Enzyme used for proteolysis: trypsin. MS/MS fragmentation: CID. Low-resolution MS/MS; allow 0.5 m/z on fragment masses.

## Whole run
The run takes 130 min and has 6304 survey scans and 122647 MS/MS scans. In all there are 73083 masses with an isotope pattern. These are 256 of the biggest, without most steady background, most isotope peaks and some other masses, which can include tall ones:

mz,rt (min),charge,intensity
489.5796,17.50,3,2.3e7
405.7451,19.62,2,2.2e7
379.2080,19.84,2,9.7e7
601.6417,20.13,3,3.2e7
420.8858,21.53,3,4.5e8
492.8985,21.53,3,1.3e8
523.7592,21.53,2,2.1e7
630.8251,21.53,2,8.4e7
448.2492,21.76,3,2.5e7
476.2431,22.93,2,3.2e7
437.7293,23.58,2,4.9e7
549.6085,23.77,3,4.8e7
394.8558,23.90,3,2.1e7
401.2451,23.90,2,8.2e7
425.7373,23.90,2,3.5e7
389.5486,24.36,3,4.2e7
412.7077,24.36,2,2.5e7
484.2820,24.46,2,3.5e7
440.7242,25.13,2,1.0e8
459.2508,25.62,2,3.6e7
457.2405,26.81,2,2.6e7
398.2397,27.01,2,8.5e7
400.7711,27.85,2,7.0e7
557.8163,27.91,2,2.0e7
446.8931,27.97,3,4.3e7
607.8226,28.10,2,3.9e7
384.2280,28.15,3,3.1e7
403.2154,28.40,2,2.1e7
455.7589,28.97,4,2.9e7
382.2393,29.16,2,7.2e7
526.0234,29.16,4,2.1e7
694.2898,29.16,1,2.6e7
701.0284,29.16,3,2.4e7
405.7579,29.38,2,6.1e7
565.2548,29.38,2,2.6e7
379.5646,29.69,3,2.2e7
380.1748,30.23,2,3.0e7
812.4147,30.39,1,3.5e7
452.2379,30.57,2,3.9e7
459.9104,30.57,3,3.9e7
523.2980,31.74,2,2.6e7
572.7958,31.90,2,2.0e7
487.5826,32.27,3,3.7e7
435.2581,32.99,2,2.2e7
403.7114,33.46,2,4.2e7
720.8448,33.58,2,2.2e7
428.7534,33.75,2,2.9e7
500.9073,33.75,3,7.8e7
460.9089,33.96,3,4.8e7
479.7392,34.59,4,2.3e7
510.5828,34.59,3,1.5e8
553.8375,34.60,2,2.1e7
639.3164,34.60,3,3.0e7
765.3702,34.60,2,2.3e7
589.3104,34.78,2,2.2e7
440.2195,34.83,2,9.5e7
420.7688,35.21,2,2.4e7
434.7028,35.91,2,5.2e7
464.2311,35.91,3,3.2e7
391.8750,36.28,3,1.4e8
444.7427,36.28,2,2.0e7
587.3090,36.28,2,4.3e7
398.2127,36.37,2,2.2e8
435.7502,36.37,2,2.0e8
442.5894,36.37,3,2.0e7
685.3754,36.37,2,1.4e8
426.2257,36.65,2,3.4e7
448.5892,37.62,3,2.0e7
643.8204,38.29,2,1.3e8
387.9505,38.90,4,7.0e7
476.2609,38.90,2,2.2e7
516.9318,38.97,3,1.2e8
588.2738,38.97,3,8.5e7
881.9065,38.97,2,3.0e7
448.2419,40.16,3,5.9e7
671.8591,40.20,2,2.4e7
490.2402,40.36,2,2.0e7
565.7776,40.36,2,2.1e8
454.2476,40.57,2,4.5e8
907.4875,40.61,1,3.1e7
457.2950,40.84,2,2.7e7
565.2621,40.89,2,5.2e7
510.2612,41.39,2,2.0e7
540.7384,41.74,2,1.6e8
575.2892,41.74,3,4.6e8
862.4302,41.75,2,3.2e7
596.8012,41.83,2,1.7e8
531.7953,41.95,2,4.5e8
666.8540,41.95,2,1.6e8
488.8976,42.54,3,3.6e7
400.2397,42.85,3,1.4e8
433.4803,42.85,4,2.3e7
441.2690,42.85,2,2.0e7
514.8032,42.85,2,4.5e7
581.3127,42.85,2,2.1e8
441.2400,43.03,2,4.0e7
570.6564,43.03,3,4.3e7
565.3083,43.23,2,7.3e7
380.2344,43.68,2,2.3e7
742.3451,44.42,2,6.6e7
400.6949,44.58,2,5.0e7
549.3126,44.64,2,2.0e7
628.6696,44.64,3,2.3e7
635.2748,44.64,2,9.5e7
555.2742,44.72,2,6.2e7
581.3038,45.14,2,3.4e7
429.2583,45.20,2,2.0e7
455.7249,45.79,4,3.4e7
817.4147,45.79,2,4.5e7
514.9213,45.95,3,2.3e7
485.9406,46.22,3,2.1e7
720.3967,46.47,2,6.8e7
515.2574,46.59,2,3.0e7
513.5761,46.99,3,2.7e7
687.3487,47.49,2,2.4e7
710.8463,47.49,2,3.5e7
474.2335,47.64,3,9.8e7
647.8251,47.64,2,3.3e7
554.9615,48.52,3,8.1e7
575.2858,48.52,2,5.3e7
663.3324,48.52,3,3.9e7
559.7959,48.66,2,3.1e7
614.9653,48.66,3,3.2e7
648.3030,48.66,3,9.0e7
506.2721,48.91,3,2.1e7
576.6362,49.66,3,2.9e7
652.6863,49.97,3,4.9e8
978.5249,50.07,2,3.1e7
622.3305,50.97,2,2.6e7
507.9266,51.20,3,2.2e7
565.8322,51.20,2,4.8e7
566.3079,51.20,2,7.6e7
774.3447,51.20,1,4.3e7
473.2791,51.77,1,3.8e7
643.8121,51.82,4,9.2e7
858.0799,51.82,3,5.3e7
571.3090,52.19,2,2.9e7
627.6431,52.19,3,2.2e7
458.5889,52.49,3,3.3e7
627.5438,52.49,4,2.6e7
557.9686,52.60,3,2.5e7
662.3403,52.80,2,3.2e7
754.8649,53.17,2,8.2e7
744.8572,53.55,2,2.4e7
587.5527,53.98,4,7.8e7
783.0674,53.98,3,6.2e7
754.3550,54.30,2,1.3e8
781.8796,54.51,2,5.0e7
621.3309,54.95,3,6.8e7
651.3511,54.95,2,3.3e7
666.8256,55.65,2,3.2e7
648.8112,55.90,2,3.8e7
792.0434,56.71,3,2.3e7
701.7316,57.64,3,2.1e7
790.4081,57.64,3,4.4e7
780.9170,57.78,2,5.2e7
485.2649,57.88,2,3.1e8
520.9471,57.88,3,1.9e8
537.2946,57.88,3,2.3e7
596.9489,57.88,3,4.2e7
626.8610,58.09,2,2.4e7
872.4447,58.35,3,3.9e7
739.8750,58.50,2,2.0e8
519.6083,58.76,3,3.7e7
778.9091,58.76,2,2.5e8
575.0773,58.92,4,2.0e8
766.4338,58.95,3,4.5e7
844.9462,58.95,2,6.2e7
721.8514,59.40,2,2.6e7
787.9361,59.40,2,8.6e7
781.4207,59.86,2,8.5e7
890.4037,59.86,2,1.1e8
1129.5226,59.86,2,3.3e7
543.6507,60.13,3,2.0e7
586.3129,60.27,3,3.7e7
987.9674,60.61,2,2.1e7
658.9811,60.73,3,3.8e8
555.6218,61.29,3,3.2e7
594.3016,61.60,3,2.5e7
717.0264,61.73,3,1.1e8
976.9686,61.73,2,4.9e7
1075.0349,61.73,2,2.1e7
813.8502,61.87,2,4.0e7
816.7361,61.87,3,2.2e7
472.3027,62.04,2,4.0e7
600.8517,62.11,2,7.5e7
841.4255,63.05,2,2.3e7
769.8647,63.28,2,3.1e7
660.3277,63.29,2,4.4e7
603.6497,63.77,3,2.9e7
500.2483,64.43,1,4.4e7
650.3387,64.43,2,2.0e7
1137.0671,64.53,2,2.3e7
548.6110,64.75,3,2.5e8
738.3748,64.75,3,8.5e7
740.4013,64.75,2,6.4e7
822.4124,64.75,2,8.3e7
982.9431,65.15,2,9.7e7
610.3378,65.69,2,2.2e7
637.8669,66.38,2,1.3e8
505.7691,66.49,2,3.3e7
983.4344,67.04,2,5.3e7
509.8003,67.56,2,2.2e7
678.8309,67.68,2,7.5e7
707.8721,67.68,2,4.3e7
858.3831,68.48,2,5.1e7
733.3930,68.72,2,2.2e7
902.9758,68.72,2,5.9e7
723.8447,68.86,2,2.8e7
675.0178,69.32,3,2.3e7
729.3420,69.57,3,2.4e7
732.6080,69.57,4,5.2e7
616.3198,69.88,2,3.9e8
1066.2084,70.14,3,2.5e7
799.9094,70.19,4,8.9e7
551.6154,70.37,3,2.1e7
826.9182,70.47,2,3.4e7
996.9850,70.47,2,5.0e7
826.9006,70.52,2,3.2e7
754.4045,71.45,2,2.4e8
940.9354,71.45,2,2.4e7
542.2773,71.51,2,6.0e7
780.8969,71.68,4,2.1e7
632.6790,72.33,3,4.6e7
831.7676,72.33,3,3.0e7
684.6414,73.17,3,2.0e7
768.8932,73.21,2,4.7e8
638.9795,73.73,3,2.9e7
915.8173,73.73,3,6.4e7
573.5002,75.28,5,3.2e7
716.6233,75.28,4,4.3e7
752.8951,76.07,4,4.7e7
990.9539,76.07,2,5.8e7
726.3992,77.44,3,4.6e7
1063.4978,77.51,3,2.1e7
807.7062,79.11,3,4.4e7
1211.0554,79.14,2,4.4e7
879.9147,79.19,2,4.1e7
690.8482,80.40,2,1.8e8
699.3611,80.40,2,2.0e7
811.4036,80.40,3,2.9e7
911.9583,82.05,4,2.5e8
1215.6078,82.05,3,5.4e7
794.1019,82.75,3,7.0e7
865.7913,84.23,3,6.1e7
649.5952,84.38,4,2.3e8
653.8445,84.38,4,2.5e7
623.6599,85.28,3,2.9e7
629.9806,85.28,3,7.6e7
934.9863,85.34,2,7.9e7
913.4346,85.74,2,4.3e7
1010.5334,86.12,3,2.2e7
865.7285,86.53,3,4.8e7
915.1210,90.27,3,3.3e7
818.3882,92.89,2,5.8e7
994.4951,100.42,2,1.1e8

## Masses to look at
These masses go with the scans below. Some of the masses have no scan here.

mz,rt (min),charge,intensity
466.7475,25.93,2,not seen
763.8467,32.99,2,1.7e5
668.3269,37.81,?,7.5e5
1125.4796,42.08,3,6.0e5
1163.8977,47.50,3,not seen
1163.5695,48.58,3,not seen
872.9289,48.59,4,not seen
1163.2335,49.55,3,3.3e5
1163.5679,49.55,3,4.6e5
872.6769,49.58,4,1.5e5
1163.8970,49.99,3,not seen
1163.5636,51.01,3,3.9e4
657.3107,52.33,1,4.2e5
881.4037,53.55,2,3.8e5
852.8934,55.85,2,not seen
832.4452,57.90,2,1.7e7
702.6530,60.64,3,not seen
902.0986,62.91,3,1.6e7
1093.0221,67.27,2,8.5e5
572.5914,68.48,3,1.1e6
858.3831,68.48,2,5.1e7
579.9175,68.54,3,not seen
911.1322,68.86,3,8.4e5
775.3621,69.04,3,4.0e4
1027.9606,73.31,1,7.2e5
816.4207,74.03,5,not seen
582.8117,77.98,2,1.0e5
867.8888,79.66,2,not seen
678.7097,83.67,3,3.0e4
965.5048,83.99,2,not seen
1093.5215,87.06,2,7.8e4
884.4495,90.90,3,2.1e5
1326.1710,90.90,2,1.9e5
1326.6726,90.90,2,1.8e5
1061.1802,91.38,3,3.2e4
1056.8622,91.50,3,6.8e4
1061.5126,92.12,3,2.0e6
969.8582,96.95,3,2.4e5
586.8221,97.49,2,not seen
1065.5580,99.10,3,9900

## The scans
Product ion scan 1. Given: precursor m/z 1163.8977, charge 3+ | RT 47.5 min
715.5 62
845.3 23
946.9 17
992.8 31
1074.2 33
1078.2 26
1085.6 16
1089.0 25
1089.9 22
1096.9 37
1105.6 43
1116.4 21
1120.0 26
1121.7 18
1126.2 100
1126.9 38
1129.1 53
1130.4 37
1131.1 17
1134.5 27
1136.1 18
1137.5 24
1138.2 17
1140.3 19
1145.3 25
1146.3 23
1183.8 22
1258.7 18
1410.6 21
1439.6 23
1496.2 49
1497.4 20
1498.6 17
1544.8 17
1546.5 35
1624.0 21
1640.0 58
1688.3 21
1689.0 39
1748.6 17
Leading candidate: IPSTVDSNYQQSSVN(+0.98)QPVN(+0.98)AMSSQAANARPTPK, unlikely; alternatively IPSTVDSNYQQSSVNQPVNAMSSQAAN(+0.98)ARPTPK with an M+1 precursor, unlikely; alternatively IPSTVDSNYQQSSVNQ(+0.98)PVN(+0.98)AMSSQAANARPTPK, unlikely; alternatively IPSTVDSNYQQSSVNQPVN(+0.98)AMSSQAAN(+0.98)ARPTPK, unlikely
Peak assignments for the leading candidate:
| m/z | ion |
|---|---|
| 715.5 | y14^2 |
| 992.8 | y19^2 |
| 1085.6 | y21^2 |
| 1105.6 | b10 |
| 1120.0 | y22-H2O^2 |
| 1126.2 | y32^3 |
| 1129.1 | y22^2 |
| 1439.6 | y27^2 |
| 1544.8 | y15 |
| 1546.5 | y29^2 |
| 1624.0 | b31^2 |
| 1640.0 | y31^2 |
| 1689.0 | y32^2 |

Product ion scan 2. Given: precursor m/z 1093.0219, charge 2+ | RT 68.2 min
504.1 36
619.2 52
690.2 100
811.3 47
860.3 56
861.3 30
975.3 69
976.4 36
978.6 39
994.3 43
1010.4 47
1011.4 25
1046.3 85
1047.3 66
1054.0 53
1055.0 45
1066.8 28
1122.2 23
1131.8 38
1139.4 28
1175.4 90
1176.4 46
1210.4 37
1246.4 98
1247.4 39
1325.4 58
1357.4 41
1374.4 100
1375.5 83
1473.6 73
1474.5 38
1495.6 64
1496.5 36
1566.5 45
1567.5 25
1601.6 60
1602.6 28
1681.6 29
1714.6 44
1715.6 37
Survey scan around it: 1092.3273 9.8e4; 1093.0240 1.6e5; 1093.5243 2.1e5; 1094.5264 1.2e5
Leading candidate: NDLQLQVQAEADGLADAEER, confident
Peak assignments:
| m/z | ion |
|---|---|
| 504.1 | y4 |
| 619.2 | y5 |
| 690.2 | y6 |
| 811.3 | b7 |
| 860.3 | y8 |
| 861.3 | y8 isotope |
| 975.3 | y9 |
| 976.4 | y9 isotope |
| 978.6 | y18^2 |
| 1010.4 | b9 |
| 1011.4 | b9 isotope |
| 1046.3 | y10 |
| 1047.3 | y10 isotope |
| 1139.4 | b10 |
| 1175.4 | y11 |
| 1176.4 | y11 isotope |
| 1210.4 | b11 |
| 1246.4 | y12 |
| 1247.4 | y12 isotope |
| 1325.4 | b12 |
| 1374.4 | y13 |
| 1375.5 | y13 isotope |
| 1473.6 | y14 |
| 1474.5 | y14 isotope |
| 1495.6 | b14 |
| 1496.5 | b14 isotope |
| 1566.5 | b15 |
| 1567.5 | b15 isotope |
| 1601.6 | y15 |
| 1602.6 | y15 isotope |
| 1681.6 | b16 |
| 1714.6 | y16 |
| 1715.6 | y16 isotope |

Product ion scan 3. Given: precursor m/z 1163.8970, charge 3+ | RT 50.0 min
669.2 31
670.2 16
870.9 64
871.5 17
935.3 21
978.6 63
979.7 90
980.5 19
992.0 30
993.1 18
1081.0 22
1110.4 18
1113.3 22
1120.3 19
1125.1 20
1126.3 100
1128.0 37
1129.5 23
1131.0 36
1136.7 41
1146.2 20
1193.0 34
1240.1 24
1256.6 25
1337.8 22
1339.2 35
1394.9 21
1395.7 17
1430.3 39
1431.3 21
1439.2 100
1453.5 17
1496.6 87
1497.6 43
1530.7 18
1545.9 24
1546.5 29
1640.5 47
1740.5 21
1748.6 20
Leading candidate: IPSTVDSNYQQSSVNQPVNAMSSQAAN(+0.98)ARPTPK with an M+1 precursor, possible; alternatively IPSTVDSN(+0.98)YQQSSVNQPVNAMSSQAAN(+0.98)ARPTPK, unlikely; alternatively IPSTVDSN(+0.98)YQQSSVNQPVN(+0.98)AMSSQAANARPTPK, unlikely; alternatively IPSTVDSN(+0.98)YQQSSVNQPVNAMSSQ(+0.98)AANARPTPK, unlikely
Peak assignments for the leading candidate:
| m/z | ion |
|---|---|
| 669.2 | y6 |
| 670.2 | y6 isotope |
| 870.9 | y17^2 |
| 935.3 | y18^2 |
| 992.0 | y19^2 |
| 1131.0 | b21^2 |
| 1193.0 | y23^2 |
| 1256.6 | y24^2 |
| 1337.8 | y25^2 |
| 1394.9 | y26^2 |
| 1430.3 | y14 |
| 1431.3 | y14 isotope |
| 1496.6 | y28^2 |
| 1545.9 | y29^2 |
| 1740.5 | y17 |
| 1748.6 | b16 |

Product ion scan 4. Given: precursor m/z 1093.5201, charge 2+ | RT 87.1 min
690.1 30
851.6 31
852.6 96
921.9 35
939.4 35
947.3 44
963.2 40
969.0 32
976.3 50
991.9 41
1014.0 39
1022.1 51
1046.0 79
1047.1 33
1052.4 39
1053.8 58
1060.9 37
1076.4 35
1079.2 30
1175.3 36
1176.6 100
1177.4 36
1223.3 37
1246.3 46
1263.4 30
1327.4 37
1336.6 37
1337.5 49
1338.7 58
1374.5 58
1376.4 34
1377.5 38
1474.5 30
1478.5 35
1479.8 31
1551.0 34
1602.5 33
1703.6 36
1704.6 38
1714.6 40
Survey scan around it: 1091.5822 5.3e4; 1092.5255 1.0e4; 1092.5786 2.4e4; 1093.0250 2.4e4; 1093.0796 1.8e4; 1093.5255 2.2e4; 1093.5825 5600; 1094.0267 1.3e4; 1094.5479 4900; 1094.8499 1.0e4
Leading candidate: no peptide assigned

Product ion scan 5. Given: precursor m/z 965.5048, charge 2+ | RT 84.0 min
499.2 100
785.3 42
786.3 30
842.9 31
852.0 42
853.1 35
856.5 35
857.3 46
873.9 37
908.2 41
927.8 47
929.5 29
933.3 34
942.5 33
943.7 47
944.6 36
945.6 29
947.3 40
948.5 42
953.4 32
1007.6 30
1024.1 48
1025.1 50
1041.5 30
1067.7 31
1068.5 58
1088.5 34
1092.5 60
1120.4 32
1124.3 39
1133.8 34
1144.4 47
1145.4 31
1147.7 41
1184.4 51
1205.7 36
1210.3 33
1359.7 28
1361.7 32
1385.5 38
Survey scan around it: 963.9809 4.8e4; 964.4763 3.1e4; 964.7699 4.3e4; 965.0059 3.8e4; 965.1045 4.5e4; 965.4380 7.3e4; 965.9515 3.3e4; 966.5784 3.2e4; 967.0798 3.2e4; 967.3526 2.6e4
Leading candidate: LLQTDDEEEAGLLELLK with an M+1 precursor, unlikely
Peak assignments:
| m/z | ion |
|---|---|
| 785.3 | y7 |
| 852.0 | y15^2 |
| 856.5 | y8 |
| 1144.4 | b10 |
| 1145.4 | b10 isotope |

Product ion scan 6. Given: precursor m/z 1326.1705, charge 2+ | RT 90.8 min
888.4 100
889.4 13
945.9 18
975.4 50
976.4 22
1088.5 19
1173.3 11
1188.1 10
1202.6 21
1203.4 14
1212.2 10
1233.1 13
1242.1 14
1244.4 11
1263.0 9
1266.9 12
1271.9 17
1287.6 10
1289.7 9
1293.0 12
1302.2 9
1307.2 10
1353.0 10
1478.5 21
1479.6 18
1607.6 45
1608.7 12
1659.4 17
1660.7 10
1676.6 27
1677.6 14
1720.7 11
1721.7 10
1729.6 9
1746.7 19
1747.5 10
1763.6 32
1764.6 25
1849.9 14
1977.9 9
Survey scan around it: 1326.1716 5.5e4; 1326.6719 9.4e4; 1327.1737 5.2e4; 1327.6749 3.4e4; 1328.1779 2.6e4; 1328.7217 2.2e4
Leading candidate: GPNEYIQEIEFENLSPGSVIIFR, probable
Peak assignments:
| m/z | ion |
|---|---|
| 888.4 | y8 |
| 889.4 | y8 isotope |
| 975.4 | y9 |
| 976.4 | y9 isotope |
| 1088.5 | y10 |
| 1173.3 | b10 |
| 1202.6 | y11 |
| 1203.4 | y11 isotope |
| 1478.5 | y13 |
| 1479.6 | y13 isotope |
| 1607.6 | y14 |
| 1608.7 | y14 isotope |
| 1676.6 | b14 |
| 1677.6 | b14 isotope |
| 1720.7 | y15 |
| 1721.7 | y15 isotope |
| 1746.7 | b15-NH3 |
| 1763.6 | b15 |
| 1764.6 | b15 isotope |
| 1849.9 | y16 |
| 1977.9 | y17 |

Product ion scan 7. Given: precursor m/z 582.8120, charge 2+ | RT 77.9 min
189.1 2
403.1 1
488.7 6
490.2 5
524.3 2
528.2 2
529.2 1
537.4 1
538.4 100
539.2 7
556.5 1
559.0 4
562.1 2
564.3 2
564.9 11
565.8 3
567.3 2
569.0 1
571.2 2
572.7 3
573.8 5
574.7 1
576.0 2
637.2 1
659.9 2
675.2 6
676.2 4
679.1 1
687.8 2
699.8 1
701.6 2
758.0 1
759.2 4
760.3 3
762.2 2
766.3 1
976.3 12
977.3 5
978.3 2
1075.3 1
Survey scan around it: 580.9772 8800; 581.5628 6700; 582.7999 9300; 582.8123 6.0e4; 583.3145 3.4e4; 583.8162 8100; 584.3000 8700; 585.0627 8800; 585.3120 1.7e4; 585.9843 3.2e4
Leading candidate: IGVEEFSTLVA, probable
Peak assignments:
| m/z | ion |
|---|---|
| 189.1 | y2 |
| 490.2 | y5 |
| 528.2 | b5 |
| 573.8 | p-H2O^2 |
| 675.2 | b6 |
| 676.2 | b6 isotope |
| 976.3 | b9 |
| 977.3 | b9 isotope |

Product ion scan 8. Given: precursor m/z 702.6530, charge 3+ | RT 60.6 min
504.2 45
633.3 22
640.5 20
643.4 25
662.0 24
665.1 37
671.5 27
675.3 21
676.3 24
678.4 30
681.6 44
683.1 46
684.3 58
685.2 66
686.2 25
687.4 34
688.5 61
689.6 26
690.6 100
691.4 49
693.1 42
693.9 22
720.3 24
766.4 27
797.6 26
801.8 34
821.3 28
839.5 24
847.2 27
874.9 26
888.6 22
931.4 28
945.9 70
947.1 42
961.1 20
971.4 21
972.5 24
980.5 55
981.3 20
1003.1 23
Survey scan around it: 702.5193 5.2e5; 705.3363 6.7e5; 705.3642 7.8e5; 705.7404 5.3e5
Leading candidate: EKDTMATFECETSEPFIK, probable
Peak assignments:
| m/z | ion |
|---|---|
| 504.2 | y4 |
| 633.3 | y5 |
| 643.4 | b11^2 |
| 665.1 | y11^2 |
| 676.3 | b6 |
| 720.3 | y6 |
| 801.8 | b14^2 |
| 821.3 | y7 |
| 980.5 | b17^2 |

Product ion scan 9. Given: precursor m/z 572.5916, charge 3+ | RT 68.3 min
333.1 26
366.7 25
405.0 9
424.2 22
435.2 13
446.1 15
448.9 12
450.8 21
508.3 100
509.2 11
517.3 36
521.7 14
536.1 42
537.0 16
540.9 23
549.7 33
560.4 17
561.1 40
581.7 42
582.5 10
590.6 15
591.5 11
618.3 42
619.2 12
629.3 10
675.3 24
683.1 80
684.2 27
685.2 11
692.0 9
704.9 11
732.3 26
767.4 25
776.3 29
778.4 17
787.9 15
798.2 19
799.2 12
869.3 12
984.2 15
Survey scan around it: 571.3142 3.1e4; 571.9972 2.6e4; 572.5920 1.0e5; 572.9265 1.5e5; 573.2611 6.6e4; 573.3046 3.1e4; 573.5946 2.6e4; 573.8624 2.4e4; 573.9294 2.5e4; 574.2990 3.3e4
Leading candidate: AAFDMFDADGGGDISVK, confident
Peak assignments:
| m/z | ion |
|---|---|
| 333.1 | y3 |
| 366.7 | y8^2 |
| 405.0 | b4 |
| 424.2 | y9^2 |
| 435.2 | b8^2 |
| 446.1 | y4 |
| 450.8 | y10-H2O^2 |
| 508.3 | y11-H2O^2 |
| 517.3 | y11^2 |
| 536.1 | b5 |
| 537.0 | b5 isotope |
| 540.9 | b11-H2O^2 |
| 549.7 | b11^2 |
| 561.1 | y5 |
| 581.7 | y12-H2O^2 |
| 590.6 | y12^2 |
| 618.3 | y6 |
| 619.2 | y6 isotope |
| 675.3 | y7 |
| 683.1 | b6 or b14-H2O^2 |
| 732.3 | y8 |
| 776.3 | b16-H2O^2 |
| 778.4 | y15-H2O^2 |
| 798.2 | b7 |
| 799.2 | b7 isotope |
| 869.3 | b8 |
| 984.2 | b9 |

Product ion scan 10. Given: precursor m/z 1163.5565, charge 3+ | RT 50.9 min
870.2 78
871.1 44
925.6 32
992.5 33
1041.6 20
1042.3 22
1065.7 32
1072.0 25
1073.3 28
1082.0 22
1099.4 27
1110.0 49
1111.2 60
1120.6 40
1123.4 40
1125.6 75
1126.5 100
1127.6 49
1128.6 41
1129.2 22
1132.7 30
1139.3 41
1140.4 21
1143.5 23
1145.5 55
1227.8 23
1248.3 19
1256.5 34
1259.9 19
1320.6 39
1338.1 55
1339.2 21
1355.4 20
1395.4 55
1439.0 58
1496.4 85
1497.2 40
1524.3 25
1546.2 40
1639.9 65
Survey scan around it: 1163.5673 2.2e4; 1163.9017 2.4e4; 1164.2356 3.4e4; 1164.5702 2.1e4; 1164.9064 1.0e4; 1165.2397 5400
Leading candidate: IPSTVDSNYQQSSVNQPVN(+0.98)AMSSQAANARPTPK, unlikely; alternatively IPSTVDSNYQQSSVN(+0.98)QPVNAMSSQAANARPTPK, unlikely; alternatively IPSTVDSNYQQSSVNQ(+0.98)PVNAMSSQAANARPTPK, unlikely; alternatively IPSTVDSNYQQSSVNQPVNAMSSQ(+0.98)AANARPTPK, unlikely
Peak assignments for the leading candidate:
| m/z | ion |
|---|---|
| 925.6 | y9 |
| 1041.6 | y20^2 |
| 1227.8 | y12 |
| 1256.5 | y24^2 |
| 1320.6 | b12 |
| 1338.1 | y25^2 |
| 1395.4 | y26^2 |
| 1439.0 | y27^2 |
| 1496.4 | y28^2 |
| 1524.3 | b29^2 |
| 1546.2 | y29^2 |
| 1639.9 | y31^2 |

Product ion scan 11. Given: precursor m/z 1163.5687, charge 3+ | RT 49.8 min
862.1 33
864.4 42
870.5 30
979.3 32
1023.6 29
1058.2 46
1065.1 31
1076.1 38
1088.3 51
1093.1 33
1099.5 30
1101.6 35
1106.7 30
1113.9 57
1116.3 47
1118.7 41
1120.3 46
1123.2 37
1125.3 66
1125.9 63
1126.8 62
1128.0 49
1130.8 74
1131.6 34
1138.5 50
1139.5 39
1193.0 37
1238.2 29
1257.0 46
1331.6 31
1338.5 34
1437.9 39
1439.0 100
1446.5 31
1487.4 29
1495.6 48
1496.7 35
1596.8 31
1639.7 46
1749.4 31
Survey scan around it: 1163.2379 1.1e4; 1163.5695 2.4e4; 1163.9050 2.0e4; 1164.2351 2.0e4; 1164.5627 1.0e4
Leading candidate: IPSTVDSNYQQSSVNQPVNAMSSQAANARPTPK with an M+1 precursor, possible
Peak assignments:
| m/z | ion |
|---|---|
| 870.5 | y17^2 |
| 1125.9 | y32^3 |
| 1495.6 | y28^2 |
| 1639.7 | y31^2 |

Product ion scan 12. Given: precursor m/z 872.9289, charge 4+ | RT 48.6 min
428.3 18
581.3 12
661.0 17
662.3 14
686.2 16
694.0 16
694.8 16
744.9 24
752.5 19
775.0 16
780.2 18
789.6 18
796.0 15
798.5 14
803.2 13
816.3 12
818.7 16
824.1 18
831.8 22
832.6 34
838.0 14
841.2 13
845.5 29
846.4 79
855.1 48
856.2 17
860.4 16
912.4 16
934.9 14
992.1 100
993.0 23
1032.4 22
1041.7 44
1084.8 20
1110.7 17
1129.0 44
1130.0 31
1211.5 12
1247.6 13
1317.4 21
Leading candidate: IPSTVDSNYQQSSVNQPVNAMSSQAAN(+0.98)ARPTPK, possible; alternatively IPSTVDSNYQQSSVNQPVNAMSSQ(+0.98)AANARPTPK, unlikely; alternatively IPSTVDSNYQQSSVNQPVN(+0.98)AMSSQAANARPTPK, unlikely; alternatively IPSTVDSNYQQSSVNQ(+0.98)PVNAMSSQAANARPTPK, unlikely
Peak assignments for the leading candidate:
| m/z | ion |
|---|---|
| 428.3 | y8^2 |
| 581.3 | y17^3 or y5-NH3 |
| 934.9 | y18^2 |
| 992.1 | y19^2 |
| 1041.7 | y20^2 |
| 1129.0 | y22^2 |
| 1247.6 | y24-H2O^2 |

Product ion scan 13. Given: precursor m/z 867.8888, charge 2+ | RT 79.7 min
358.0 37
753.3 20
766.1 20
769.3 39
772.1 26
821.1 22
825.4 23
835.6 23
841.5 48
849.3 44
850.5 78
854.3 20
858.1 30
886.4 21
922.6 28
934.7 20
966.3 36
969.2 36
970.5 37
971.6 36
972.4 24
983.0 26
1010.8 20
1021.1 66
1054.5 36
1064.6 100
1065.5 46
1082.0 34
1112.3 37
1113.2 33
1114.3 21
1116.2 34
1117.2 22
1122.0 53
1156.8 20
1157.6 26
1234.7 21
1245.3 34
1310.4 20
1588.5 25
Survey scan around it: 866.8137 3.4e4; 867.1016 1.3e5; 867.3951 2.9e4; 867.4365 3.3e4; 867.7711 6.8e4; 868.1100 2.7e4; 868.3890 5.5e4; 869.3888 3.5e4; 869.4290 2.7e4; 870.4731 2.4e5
Leading candidate: DNFIEFAESEQFMK, probable
Peak assignments:
| m/z | ion |
|---|---|
| 753.3 | y12^2 |
| 766.1 | b6 |
| 769.3 | y6 |
| 966.3 | b8 |
| 969.2 | y8 |
| 1116.2 | y9 |
| 1117.2 | y9 isotope |
| 1245.3 | y10 |
| 1310.4 | b11 |
| 1588.5 | b13 |

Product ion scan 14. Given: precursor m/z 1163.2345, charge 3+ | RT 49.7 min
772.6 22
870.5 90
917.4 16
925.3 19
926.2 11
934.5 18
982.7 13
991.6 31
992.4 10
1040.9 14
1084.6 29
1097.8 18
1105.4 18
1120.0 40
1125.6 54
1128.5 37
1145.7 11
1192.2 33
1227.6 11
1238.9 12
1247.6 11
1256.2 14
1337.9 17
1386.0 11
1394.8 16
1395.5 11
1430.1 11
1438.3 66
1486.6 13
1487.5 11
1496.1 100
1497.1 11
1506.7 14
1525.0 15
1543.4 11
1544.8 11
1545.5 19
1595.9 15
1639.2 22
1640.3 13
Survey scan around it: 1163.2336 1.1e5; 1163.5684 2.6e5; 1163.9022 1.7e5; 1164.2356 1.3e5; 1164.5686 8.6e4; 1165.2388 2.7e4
Leading candidate: IPSTVDSNYQQSSVNQPVNAMSSQAANARPTPK, confident
Peak assignments:
| m/z | ion |
|---|---|
| 772.6 | y15^2 |
| 870.5 | y17^2 |
| 925.3 | y9 |
| 926.2 | y9 isotope |
| 934.5 | y18^2 |
| 991.6 | y19^2 |
| 1040.9 | y20^2 |
| 1084.6 | y21^2 |
| 1105.4 | b10 |
| 1125.6 | y32^3 |
| 1128.5 | y22^2 |
| 1192.2 | y23^2 |
| 1227.6 | y12 |
| 1256.2 | y24^2 |
| 1337.9 | y25^2 |
| 1394.8 | y26^2 |
| 1438.3 | y27^2 |
| 1486.6 | y28-H2O^2 |
| 1496.1 | y28^2 |
| 1506.7 | b14 |
| 1543.4 | y15 |
| 1545.5 | y29^2 |
| 1595.9 | y30^2 |
| 1639.2 | y31^2 |

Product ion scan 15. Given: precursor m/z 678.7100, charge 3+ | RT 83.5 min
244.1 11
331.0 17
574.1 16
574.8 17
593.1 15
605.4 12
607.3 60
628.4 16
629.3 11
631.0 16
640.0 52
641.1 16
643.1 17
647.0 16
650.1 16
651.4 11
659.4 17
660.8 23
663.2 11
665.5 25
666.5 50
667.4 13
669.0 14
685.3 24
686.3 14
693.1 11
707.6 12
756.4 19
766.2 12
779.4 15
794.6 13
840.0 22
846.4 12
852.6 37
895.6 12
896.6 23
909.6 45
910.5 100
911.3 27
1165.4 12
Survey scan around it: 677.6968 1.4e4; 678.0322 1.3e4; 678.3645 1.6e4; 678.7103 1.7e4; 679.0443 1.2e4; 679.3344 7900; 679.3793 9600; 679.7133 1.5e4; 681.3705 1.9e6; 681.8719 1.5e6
Leading candidate: QIPTPEDAVTILAGSPLSPK, probable
Peak assignments:
| m/z | ion |
|---|---|
| 244.1 | y2 |
| 331.0 | y3 |
| 628.4 | y6 |
| 631.0 | b12-H2O^2 |
| 640.0 | b12^2 |
| 666.5 | b6 or b13-H2O^2 |
| 685.3 | y7 |
| 686.3 | y7 isotope |
| 756.4 | y8 |
| 852.6 | b17^2 or b8 |

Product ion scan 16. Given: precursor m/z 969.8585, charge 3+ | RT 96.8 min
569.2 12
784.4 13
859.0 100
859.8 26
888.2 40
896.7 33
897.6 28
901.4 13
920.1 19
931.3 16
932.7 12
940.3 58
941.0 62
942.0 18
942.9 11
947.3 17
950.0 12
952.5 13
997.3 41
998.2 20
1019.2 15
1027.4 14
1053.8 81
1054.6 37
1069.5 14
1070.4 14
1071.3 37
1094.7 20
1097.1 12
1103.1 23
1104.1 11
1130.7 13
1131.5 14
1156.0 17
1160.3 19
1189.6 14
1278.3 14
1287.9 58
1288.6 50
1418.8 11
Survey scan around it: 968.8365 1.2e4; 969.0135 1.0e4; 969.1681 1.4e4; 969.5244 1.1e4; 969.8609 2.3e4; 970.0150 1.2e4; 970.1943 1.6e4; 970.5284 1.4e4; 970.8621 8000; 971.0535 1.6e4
Leading candidate: SSASPTGNVLLSPLSVATALSALSLGAEHR with an M+1 precursor, probable
Peak assignments:
| m/z | ion |
|---|---|
| 569.2 | y5 |
| 784.4 | b9-NH3 |
| 859.0 | y26^3 |
| 888.2 | y27^3 or y18-H2O^2 |
| 896.7 | y18^2 |
| 940.3 | y19^2 |
| 997.3 | y20^2 |
| 1027.4 | b11 |
| 1053.8 | y21^2 |
| 1069.5 | b23^2 |
| 1103.1 | y22^2 |
| 1160.3 | y23^2 |
| 1287.9 | y26^2 |

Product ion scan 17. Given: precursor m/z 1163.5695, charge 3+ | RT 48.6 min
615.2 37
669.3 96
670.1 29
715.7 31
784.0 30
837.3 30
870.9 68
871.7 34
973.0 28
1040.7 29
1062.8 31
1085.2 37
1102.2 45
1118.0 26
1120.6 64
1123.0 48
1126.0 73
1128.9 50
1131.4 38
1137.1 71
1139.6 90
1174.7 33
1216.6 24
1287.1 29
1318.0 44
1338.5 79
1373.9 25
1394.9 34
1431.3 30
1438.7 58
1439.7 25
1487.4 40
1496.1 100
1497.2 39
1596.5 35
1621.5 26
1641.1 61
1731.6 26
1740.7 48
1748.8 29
Leading candidate: IPSTVDSNYQQSSVNQPVNAMSSQAAN(+0.98)ARPTPK, unlikely; alternatively IPSTVDSNYQQSSVNQPVN(+0.98)AMSSQAANARPTPK, unlikely; alternatively IPSTVDSNYQQSSVNQPVNAMSSQ(+0.98)AANARPTPK, unlikely
Peak assignments for the leading candidate:
| m/z | ion |
|---|---|
| 669.3 | y6 |
| 670.1 | y6 isotope |
| 870.9 | y17^2 |
| 973.0 | b18^2 |
| 1085.2 | y21^2 |
| 1126.0 | y32^3 |
| 1128.9 | y22^2 |
| 1131.4 | b21^2 |
| 1174.7 | b22^2 |
| 1216.6 | b11-NH3 |
| 1318.0 | b25^2 |
| 1338.5 | y25^2 |
| 1394.9 | y26^2 |
| 1438.7 | y27^2 |
| 1496.1 | y28^2 |
| 1596.5 | y30^2 |
| 1740.7 | y17 |
| 1748.8 | b16 |

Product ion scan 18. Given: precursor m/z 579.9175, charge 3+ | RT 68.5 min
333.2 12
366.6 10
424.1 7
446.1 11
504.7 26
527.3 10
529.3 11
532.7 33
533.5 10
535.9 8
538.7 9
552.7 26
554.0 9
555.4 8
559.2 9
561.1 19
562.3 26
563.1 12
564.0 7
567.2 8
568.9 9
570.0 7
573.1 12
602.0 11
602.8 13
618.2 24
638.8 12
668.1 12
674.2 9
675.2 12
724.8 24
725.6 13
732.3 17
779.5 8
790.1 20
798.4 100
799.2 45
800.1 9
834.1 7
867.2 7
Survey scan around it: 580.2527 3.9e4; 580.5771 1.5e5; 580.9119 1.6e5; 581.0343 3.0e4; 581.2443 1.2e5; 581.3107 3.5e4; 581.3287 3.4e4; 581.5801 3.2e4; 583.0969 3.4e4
Relative to scan 9, the neutral mass is about 21.98 Da heavier. Recurring here: scan 9's y3, y4, y5, y6, y7, y8, y8^2 and y9^2.
Leading candidate: AAFDMFDADGGGDISVK with a sodium ion in place of a proton (+21.982 Da); the site is not settled, probable
Peak assignments:
| m/z | ion |
|---|---|
| 333.2 | y3 |
| 366.6 | y8^2 |
| 424.1 | y9^2 |
| 446.1 | y4 |
| 532.7 | b10^2 |
| 561.1 | y5 |
| 618.2 | y6 |
| 675.2 | y7 |
| 724.8 | y14^2 |
| 732.3 | y8 |
| 798.4 | y15^2 |
| 834.1 | y16^2 |

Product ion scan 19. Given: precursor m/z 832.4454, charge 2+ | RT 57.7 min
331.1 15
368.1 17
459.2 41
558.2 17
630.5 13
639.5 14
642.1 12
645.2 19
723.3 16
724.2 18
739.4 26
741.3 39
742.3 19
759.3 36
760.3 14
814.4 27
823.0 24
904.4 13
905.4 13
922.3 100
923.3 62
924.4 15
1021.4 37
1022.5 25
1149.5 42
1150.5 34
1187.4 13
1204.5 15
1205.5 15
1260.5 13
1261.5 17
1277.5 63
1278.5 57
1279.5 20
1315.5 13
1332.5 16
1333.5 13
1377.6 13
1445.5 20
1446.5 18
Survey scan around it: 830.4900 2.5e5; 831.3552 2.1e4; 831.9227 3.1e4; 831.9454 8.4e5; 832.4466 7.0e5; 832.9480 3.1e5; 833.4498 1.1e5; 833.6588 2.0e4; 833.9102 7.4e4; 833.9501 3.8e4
Leading candidate: GQTVQQVYNSVGALAK with an M+1 precursor, probable
Peak assignments:
| m/z | ion |
|---|---|
| 331.1 | y3 |
| 368.1 | b4-H2O |
| 459.2 | y5 |
| 558.2 | y6 |
| 639.5 | y12^2 |
| 642.1 | b6 |
| 645.2 | y7 |
| 723.3 | b7-H2O |
| 724.2 | b7-NH3 |
| 739.4 | y14^2 |
| 741.3 | b7 |
| 759.3 | y8 |
| 760.3 | y8 isotope |
| 823.0 | p-H2O^2 |
| 904.4 | b8 or y9-H2O |
| 922.3 | y9 |
| 923.3 | y9 isotope |
| 1021.4 | y10 |
| 1022.5 | y10 isotope |
| 1149.5 | y11 |
| 1150.5 | y11 isotope |
| 1187.4 | b11-NH3 |
| 1204.5 | b11 |
| 1260.5 | y12-NH3 |
| 1261.5 | b12 |
| 1277.5 | y12 |
| 1278.5 | y12 isotope |
| 1315.5 | b13-NH3 |
| 1332.5 | b13 |
| 1333.5 | b13 isotope |
| 1445.5 | b14 |
| 1446.5 | b14 isotope |

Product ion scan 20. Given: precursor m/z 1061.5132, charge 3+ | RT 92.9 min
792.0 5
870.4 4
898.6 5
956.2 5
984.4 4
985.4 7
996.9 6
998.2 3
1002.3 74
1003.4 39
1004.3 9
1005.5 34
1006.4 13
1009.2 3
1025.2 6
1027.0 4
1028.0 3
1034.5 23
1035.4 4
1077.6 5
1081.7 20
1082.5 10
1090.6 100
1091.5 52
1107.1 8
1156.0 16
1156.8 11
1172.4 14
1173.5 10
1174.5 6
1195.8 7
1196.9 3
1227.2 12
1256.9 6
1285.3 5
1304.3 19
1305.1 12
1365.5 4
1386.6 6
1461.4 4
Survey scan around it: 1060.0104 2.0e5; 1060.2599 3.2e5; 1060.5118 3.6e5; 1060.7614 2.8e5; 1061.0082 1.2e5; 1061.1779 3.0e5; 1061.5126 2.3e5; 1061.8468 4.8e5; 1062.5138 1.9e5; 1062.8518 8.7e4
Leading candidate: TPIPWLSSGEHVDYNVDVGIPLDGETEEL with an M+1 precursor, probable
Peak assignments:
| m/z | ion |
|---|---|
| 898.6 | b16^2 |
| 984.4 | y9-H2O |
| 1002.3 | y9 |
| 1003.4 | y9 isotope |
| 1005.5 | b18^2 |
| 1081.7 | b20-H2O^2 |
| 1090.6 | b20^2 |
| 1172.4 | y11 |
| 1173.5 | y11 isotope |
| 1386.6 | y13 |

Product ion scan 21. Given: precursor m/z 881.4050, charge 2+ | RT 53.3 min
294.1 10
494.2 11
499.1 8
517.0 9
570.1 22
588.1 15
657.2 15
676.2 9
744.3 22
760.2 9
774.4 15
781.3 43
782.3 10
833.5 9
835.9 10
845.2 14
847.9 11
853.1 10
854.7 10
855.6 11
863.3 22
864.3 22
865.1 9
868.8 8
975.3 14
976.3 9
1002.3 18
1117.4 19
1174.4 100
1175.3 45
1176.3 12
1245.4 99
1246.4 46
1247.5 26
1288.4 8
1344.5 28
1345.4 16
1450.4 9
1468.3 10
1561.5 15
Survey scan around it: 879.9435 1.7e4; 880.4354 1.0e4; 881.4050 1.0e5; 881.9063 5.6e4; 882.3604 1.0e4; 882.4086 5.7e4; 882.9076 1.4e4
Leading candidate: TVGC(+57.02)VAGDEESYTVFK, confident
Peak assignments:
| m/z | ion |
|---|---|
| 294.1 | y2 |
| 494.2 | y4 |
| 499.1 | b5-H2O |
| 517.0 | b5 |
| 570.1 | b6-H2O |
| 588.1 | b6 |
| 657.2 | y5 |
| 744.3 | y6 |
| 760.2 | b8 |
| 781.3 | y14^2 |
| 1002.3 | y8 |
| 1117.4 | y9 |
| 1174.4 | y10 |
| 1175.3 | y10 isotope |
| 1245.4 | y11 |
| 1246.4 | y11 isotope |
| 1344.5 | y12 |
| 1345.4 | y12 isotope |
| 1450.4 | b14-H2O |
| 1561.5 | y14 |

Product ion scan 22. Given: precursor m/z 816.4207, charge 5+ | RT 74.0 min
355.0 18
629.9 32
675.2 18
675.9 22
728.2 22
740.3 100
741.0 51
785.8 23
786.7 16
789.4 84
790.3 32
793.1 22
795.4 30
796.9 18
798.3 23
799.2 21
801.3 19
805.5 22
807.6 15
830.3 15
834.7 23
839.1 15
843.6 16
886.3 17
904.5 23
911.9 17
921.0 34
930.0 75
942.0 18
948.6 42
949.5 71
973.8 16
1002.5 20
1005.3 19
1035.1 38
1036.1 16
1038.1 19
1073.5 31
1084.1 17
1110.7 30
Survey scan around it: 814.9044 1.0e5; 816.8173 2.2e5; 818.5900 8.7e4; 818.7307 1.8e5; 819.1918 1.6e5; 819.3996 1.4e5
Leading candidate: SKESADLVWTKPLSDGGSPILGYVVEYQKPGTAQWDR, probable
Peak assignments:
| m/z | ion |
|---|---|
| 675.2 | y5 |
| 728.2 | b21^3 or b13^2 |
| 741.0 | y19^3 |
| 830.3 | b8 |
| 834.7 | b24^3 |
| 839.1 | y14^2 |
| 930.0 | b18^2 |
| 1035.1 | b20^2 |
| 1110.7 | y19^2 |

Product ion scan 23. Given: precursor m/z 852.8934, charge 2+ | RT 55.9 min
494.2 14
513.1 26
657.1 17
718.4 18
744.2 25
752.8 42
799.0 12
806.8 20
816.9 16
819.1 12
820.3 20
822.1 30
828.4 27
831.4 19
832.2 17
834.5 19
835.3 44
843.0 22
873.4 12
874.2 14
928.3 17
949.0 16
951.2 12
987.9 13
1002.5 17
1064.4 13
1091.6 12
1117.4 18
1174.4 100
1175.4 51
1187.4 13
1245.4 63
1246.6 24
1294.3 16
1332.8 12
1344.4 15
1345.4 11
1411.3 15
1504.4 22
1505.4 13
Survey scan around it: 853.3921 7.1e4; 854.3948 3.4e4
Compared with scan 21, this peptide measures about 57.02 Da lighter. Shared peaks include that scan's y4, y5, y6, y8, y9, y10, y11 and y12. Shifted by that mass, divided by the ion's charge: scan 21's y14 to 1504.4, y14^2 to 752.8.
Leading candidate: TVGCVAGDEESYTVFK, confident
Peak assignments:
| m/z | ion |
|---|---|
| 494.2 | y4 |
| 513.1 | b6-H2O |
| 657.1 | y5 |
| 744.2 | y6 |
| 752.8 | y14^2 |
| 873.4 | y7 |
| 1002.5 | y8 |
| 1117.4 | y9 |
| 1174.4 | y10 |
| 1175.4 | y10 isotope |
| 1245.4 | y11 |
| 1294.3 | b13-H2O |
| 1344.4 | y12 |
| 1345.4 | y12 isotope |
| 1504.4 | y14 |
| 1505.4 | y14 isotope |

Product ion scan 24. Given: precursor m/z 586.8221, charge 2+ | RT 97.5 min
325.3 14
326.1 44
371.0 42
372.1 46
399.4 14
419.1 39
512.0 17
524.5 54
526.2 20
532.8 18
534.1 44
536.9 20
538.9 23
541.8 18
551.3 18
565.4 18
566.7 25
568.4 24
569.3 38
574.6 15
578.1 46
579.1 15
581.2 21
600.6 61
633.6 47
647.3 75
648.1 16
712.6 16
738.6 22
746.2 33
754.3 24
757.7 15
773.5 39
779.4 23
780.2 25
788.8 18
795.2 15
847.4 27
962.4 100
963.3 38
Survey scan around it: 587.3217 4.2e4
Leading candidate: PLDTVLDMLR, confident
Peak assignments:
| m/z | ion |
|---|---|
| 326.1 | b3 |
| 419.1 | y3 |
| 526.2 | b5 |
| 534.1 | y4 |
| 578.1 | p-H2O^2 |
| 647.3 | y5 |
| 648.1 | y5 isotope |
| 746.2 | y6 |
| 754.3 | b7 |
| 847.4 | y7 |
| 962.4 | y8 |
| 963.3 | y8 isotope |

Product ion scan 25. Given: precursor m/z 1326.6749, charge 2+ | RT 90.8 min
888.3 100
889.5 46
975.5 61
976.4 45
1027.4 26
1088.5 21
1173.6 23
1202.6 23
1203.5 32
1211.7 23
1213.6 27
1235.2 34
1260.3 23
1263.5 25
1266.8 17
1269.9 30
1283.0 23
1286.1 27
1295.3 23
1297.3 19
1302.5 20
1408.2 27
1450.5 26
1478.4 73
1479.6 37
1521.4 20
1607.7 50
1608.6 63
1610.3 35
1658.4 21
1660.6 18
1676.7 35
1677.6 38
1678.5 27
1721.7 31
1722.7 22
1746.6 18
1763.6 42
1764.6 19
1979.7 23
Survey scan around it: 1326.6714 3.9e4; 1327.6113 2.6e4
Leading candidate: GPNEYIQEIEFENLSPGSVIIFR with an M+1 precursor, probable
Peak assignments:
| m/z | ion |
|---|---|
| 888.3 | y8 |
| 889.5 | y8 isotope |
| 975.5 | y9 |
| 976.4 | y9 isotope |
| 1027.4 | b9-NH3 |
| 1088.5 | y10 |
| 1173.6 | b10 |
| 1202.6 | y11 |
| 1302.5 | b11-H2O |
| 1478.4 | y13 |
| 1479.6 | y13 isotope |
| 1607.7 | y14 |
| 1676.7 | b14 |
| 1677.6 | b14 isotope |
| 1746.6 | b15-NH3 |
| 1763.6 | b15 |
| 1764.6 | b15 isotope |

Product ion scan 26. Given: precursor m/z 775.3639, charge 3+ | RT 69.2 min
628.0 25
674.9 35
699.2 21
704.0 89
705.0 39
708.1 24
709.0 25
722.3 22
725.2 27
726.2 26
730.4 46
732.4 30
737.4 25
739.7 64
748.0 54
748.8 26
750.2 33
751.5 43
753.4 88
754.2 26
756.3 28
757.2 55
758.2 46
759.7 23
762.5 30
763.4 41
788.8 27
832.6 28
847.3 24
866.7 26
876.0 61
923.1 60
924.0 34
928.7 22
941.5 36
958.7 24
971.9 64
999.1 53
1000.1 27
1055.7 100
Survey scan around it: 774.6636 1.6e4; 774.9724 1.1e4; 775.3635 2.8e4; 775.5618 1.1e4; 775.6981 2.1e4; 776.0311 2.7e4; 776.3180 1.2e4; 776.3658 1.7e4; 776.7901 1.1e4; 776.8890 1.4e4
Leading candidate: TIIDMSSAN(+0.98)GVDYVIM(+15.99)GMPHR, possible; alternatively TIIDMSSAN(+0.98)GVDYVIMGM(+15.99)PHR, unlikely; alternatively TIIDMSSAN(+0.98)GVDYVIMGMP(+15.99)HR, unlikely
Peak assignments for the leading candidate:
| m/z | ion |
|---|---|
| 753.4 | y13^2 |
| 788.8 | y14^2 |
| 832.6 | y15^2 |
| 876.0 | y16^2 |
| 941.5 | y17^2 |
| 958.7 | b18^2 |
| 999.1 | y18^2 |
| 1055.7 | y19^2 |

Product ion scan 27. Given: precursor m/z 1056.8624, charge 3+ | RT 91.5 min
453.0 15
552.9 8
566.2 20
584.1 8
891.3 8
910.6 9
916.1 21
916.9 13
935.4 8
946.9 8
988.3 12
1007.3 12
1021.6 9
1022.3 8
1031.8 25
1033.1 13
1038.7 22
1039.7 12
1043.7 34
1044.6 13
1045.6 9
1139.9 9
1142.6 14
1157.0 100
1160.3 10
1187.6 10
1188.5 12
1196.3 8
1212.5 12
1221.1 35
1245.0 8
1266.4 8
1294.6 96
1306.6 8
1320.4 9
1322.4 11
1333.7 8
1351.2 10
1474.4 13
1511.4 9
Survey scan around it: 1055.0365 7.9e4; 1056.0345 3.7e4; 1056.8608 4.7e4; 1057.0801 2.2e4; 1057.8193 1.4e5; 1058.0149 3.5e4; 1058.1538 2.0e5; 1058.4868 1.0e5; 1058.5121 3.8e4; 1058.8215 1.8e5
Leading candidate: INNPELLGQYMIDAGTEFGPGTAYGNALIK with an M+1 precursor, possible
Peak assignments:
| m/z | ion |
|---|---|
| 552.9 | y11^2 |
| 891.3 | y18^2 |
| 1142.6 | b10 |
| 1160.3 | b22^2 |
| 1187.6 | y23^2 |
| 1511.4 | b29^2 |

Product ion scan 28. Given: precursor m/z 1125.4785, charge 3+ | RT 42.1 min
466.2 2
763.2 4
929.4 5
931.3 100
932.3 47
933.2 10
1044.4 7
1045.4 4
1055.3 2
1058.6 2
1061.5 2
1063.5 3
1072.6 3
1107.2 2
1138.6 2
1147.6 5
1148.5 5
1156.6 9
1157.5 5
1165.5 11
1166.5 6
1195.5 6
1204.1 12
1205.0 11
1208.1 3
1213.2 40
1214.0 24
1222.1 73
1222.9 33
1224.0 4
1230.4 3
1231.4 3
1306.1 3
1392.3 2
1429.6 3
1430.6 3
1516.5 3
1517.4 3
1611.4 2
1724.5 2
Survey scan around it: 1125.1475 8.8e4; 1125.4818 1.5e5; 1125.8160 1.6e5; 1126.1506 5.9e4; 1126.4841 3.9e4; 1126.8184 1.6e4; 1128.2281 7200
Leading candidate: EAEGEGNTGSDHQSTELDGTQDAIPAGDESEAR with an M+1 precursor, probable
Peak assignments:
| m/z | ion |
|---|---|
| 763.2 | y7 |
| 929.4 | b18^2 |
| 931.3 | y9 |
| 1044.4 | y10 |
| 1045.4 | y10 isotope |
| 1063.5 | b21-H2O^2 |
| 1072.6 | b21^2 |
| 1156.6 | b23-H2O^2 |
| 1165.5 | b23^2 |
| 1213.2 | b24-H2O^2 or y23-NH3^2 |
| 1222.1 | b24^2 |
| 1230.4 | y12 |
| 1231.4 | y12 isotope |
| 1306.1 | b26^2 |
| 1429.6 | y28^2 |
| 1516.5 | y15 |
| 1517.4 | y15 isotope |

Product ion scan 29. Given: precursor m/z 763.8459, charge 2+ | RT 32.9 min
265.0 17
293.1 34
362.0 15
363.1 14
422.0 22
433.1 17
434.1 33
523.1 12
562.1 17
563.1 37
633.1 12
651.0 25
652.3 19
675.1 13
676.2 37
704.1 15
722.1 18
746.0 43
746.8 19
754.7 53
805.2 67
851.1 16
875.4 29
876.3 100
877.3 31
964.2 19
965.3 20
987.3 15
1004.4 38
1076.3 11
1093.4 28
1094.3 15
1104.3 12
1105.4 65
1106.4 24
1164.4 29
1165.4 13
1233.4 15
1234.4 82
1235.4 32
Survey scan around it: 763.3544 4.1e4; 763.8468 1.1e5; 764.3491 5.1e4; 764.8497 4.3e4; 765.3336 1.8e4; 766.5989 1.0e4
Leading candidate: YEETQAELEASQ(+0.98)K, probable
Peak assignments:
| m/z | ion |
|---|---|
| 265.0 | a2 |
| 293.1 | b2 |
| 422.0 | b3 |
| 434.1 | y4 |
| 523.1 | b4 |
| 563.1 | y5 |
| 633.1 | b5-H2O |
| 651.0 | b5 |
| 676.2 | y6 |
| 704.1 | b6-H2O |
| 722.1 | b6 |
| 754.7 | p-H2O^2 |
| 805.2 | y7 |
| 851.1 | b7 |
| 876.3 | y8 |
| 877.3 | y8 isotope |
| 964.2 | b8 |
| 987.3 | y9-NH3 |
| 1004.4 | y9 |
| 1076.3 | b9-NH3 |
| 1093.4 | b9 |
| 1094.3 | b9 isotope |
| 1105.4 | y10 |
| 1106.4 | y10 isotope |
| 1164.4 | b10 |
| 1165.4 | b10 isotope |
| 1233.4 | b11-H2O |
| 1234.4 | y11 |
| 1235.4 | y11 isotope |

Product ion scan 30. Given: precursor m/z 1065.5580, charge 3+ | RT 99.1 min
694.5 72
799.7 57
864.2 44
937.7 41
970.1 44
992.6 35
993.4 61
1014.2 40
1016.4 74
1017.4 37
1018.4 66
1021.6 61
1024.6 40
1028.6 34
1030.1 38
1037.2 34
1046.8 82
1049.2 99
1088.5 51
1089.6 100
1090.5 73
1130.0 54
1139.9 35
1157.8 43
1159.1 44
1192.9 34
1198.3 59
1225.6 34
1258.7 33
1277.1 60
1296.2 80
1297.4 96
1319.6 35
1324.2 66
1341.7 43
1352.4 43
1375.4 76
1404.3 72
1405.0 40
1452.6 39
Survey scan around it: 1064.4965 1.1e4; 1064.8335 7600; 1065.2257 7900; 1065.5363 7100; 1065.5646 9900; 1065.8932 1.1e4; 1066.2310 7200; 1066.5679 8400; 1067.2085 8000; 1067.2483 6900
Leading candidate: AFLLIEDLTGSC(+57.02)FEPLPQGLLLHELPDR with an M+1 precursor, possible
Peak assignments:
| m/z | ion |
|---|---|
| 799.7 | y14^2 |
| 864.2 | y15^2 |
| 937.7 | y16^2 |
| 992.6 | y8 |
| 1089.6 | y19^2 |
| 1375.4 | y24^2 |
| 1404.3 | b25^2 |
| 1452.6 | b26^2 |

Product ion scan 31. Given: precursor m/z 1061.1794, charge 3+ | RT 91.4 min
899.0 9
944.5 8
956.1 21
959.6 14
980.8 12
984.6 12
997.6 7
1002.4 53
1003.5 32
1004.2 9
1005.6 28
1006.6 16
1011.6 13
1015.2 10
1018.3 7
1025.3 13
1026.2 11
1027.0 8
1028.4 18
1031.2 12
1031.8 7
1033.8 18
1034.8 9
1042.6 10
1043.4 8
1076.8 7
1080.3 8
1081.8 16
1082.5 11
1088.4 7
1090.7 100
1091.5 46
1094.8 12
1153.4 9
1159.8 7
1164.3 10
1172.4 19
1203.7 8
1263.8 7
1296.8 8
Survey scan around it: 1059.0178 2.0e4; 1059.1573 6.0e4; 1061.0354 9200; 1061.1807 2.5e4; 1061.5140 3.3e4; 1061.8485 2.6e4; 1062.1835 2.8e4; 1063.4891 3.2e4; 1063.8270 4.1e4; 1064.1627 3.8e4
Leading candidate: TPIPWLSSGEHVDYNVDVGIPLDGETEEL, possible
Peak assignments:
| m/z | ion |
|---|---|
| 956.1 | b17^2 |
| 1002.4 | y9 |
| 1003.5 | y9 isotope |
| 1005.6 | b18^2 |
| 1090.7 | b20^2 |
| 1172.4 | y11 |

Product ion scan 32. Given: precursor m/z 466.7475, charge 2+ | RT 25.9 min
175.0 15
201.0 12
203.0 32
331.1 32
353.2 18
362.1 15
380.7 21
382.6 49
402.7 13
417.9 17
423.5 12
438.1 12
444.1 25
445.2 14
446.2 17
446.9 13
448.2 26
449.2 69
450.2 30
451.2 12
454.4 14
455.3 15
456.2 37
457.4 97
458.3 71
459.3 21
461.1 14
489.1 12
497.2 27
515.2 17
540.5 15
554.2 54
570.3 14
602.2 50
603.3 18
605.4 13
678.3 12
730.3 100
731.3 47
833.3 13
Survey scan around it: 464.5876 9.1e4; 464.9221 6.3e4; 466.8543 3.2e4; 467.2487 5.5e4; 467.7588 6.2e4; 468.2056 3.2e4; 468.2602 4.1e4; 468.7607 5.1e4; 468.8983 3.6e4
Leading candidate: VCGASASPLK, confident
Peak assignments:
| m/z | ion |
|---|---|
| 175.0 | a2 |
| 203.0 | b2 |
| 331.1 | b4 |
| 417.9 | b5 |
| 444.1 | y4 |
| 457.4 | p-H2O^2 |
| 461.1 | a6 |
| 489.1 | b6 |
| 497.2 | y5-H2O |
| 515.2 | y5 |
| 602.2 | y6 |
| 603.3 | y6 isotope |
| 730.3 | y8 |
| 731.3 | y8 isotope |
| 833.3 | y9 |

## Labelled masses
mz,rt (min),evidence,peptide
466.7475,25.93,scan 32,VCGASASPLK
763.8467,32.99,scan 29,YEETQAELEASQ(+0.98)K
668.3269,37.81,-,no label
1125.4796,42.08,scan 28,EAEGEGNTGSDHQSTELDGTQDAIPAGDESEAR with an M+1 precursor
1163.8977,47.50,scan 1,IPSTVDSNYQQSSVN(+0.98)QPVN(+0.98)AMSSQAANARPTPK (only a guess)
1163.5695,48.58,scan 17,IPSTVDSNYQQSSVNQPVNAMSSQAAN(+0.98)ARPTPK (only a guess)
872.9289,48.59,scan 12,IPSTVDSNYQQSSVNQPVNAMSSQAAN(+0.98)ARPTPK (only a guess)
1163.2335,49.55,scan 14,IPSTVDSNYQQSSVNQPVNAMSSQAANARPTPK
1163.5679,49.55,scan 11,IPSTVDSNYQQSSVNQPVNAMSSQAANARPTPK with an M+1 precursor (only a guess)
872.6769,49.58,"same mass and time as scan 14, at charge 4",IPSTVDSNYQQSSVNQPVNAMSSQAANARPTPK
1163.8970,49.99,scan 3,IPSTVDSNYQQSSVNQPVNAMSSQAAN(+0.98)ARPTPK with an M+1 precursor (only a guess)
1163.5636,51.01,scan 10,IPSTVDSNYQQSSVNQPVN(+0.98)AMSSQAANARPTPK (only a guess)
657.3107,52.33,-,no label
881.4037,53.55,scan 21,TVGC(+57.02)VAGDEESYTVFK
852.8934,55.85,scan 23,TVGCVAGDEESYTVFK
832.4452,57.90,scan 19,GQTVQQVYNSVGALAK with an M+1 precursor
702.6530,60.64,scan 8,EKDTMATFECETSEPFIK
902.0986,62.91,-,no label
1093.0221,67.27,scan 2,NDLQLQVQAEADGLADAEER
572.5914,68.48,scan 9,AAFDMFDADGGGDISVK
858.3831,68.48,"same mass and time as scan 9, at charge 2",AAFDMFDADGGGDISVK
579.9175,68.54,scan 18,AAFDMFDADGGGDISVK with a sodium ion in place of a proton (+21.982 Da); the site is not settled
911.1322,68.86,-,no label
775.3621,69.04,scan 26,TIIDMSSAN(+0.98)GVDYVIM(+15.99)GMPHR (only a guess)
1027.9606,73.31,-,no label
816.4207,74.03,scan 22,SKESADLVWTKPLSDGGSPILGYVVEYQKPGTAQWDR
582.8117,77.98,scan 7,IGVEEFSTLVA
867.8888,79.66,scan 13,DNFIEFAESEQFMK
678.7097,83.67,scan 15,QIPTPEDAVTILAGSPLSPK
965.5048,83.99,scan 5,LLQTDDEEEAGLLELLK with an M+1 precursor (only a guess)
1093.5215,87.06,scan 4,no label
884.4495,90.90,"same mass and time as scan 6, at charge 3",GPNEYIQEIEFENLSPGSVIIFR
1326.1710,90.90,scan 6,GPNEYIQEIEFENLSPGSVIIFR
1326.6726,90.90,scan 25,GPNEYIQEIEFENLSPGSVIIFR with an M+1 precursor
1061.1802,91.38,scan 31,TPIPWLSSGEHVDYNVDVGIPLDGETEEL (uncertain)
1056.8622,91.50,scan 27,INNPELLGQYMIDAGTEFGPGTAYGNALIK with an M+1 precursor (uncertain)
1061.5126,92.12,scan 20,TPIPWLSSGEHVDYNVDVGIPLDGETEEL with an M+1 precursor
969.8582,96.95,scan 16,SSASPTGNVLLSPLSVATALSALSLGAEHR with an M+1 precursor
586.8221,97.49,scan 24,PLDTVLDMLR
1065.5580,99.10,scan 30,AFLLIEDLTGSC(+57.02)FEPLPQGLLLHELPDR with an M+1 precursor (only a guess)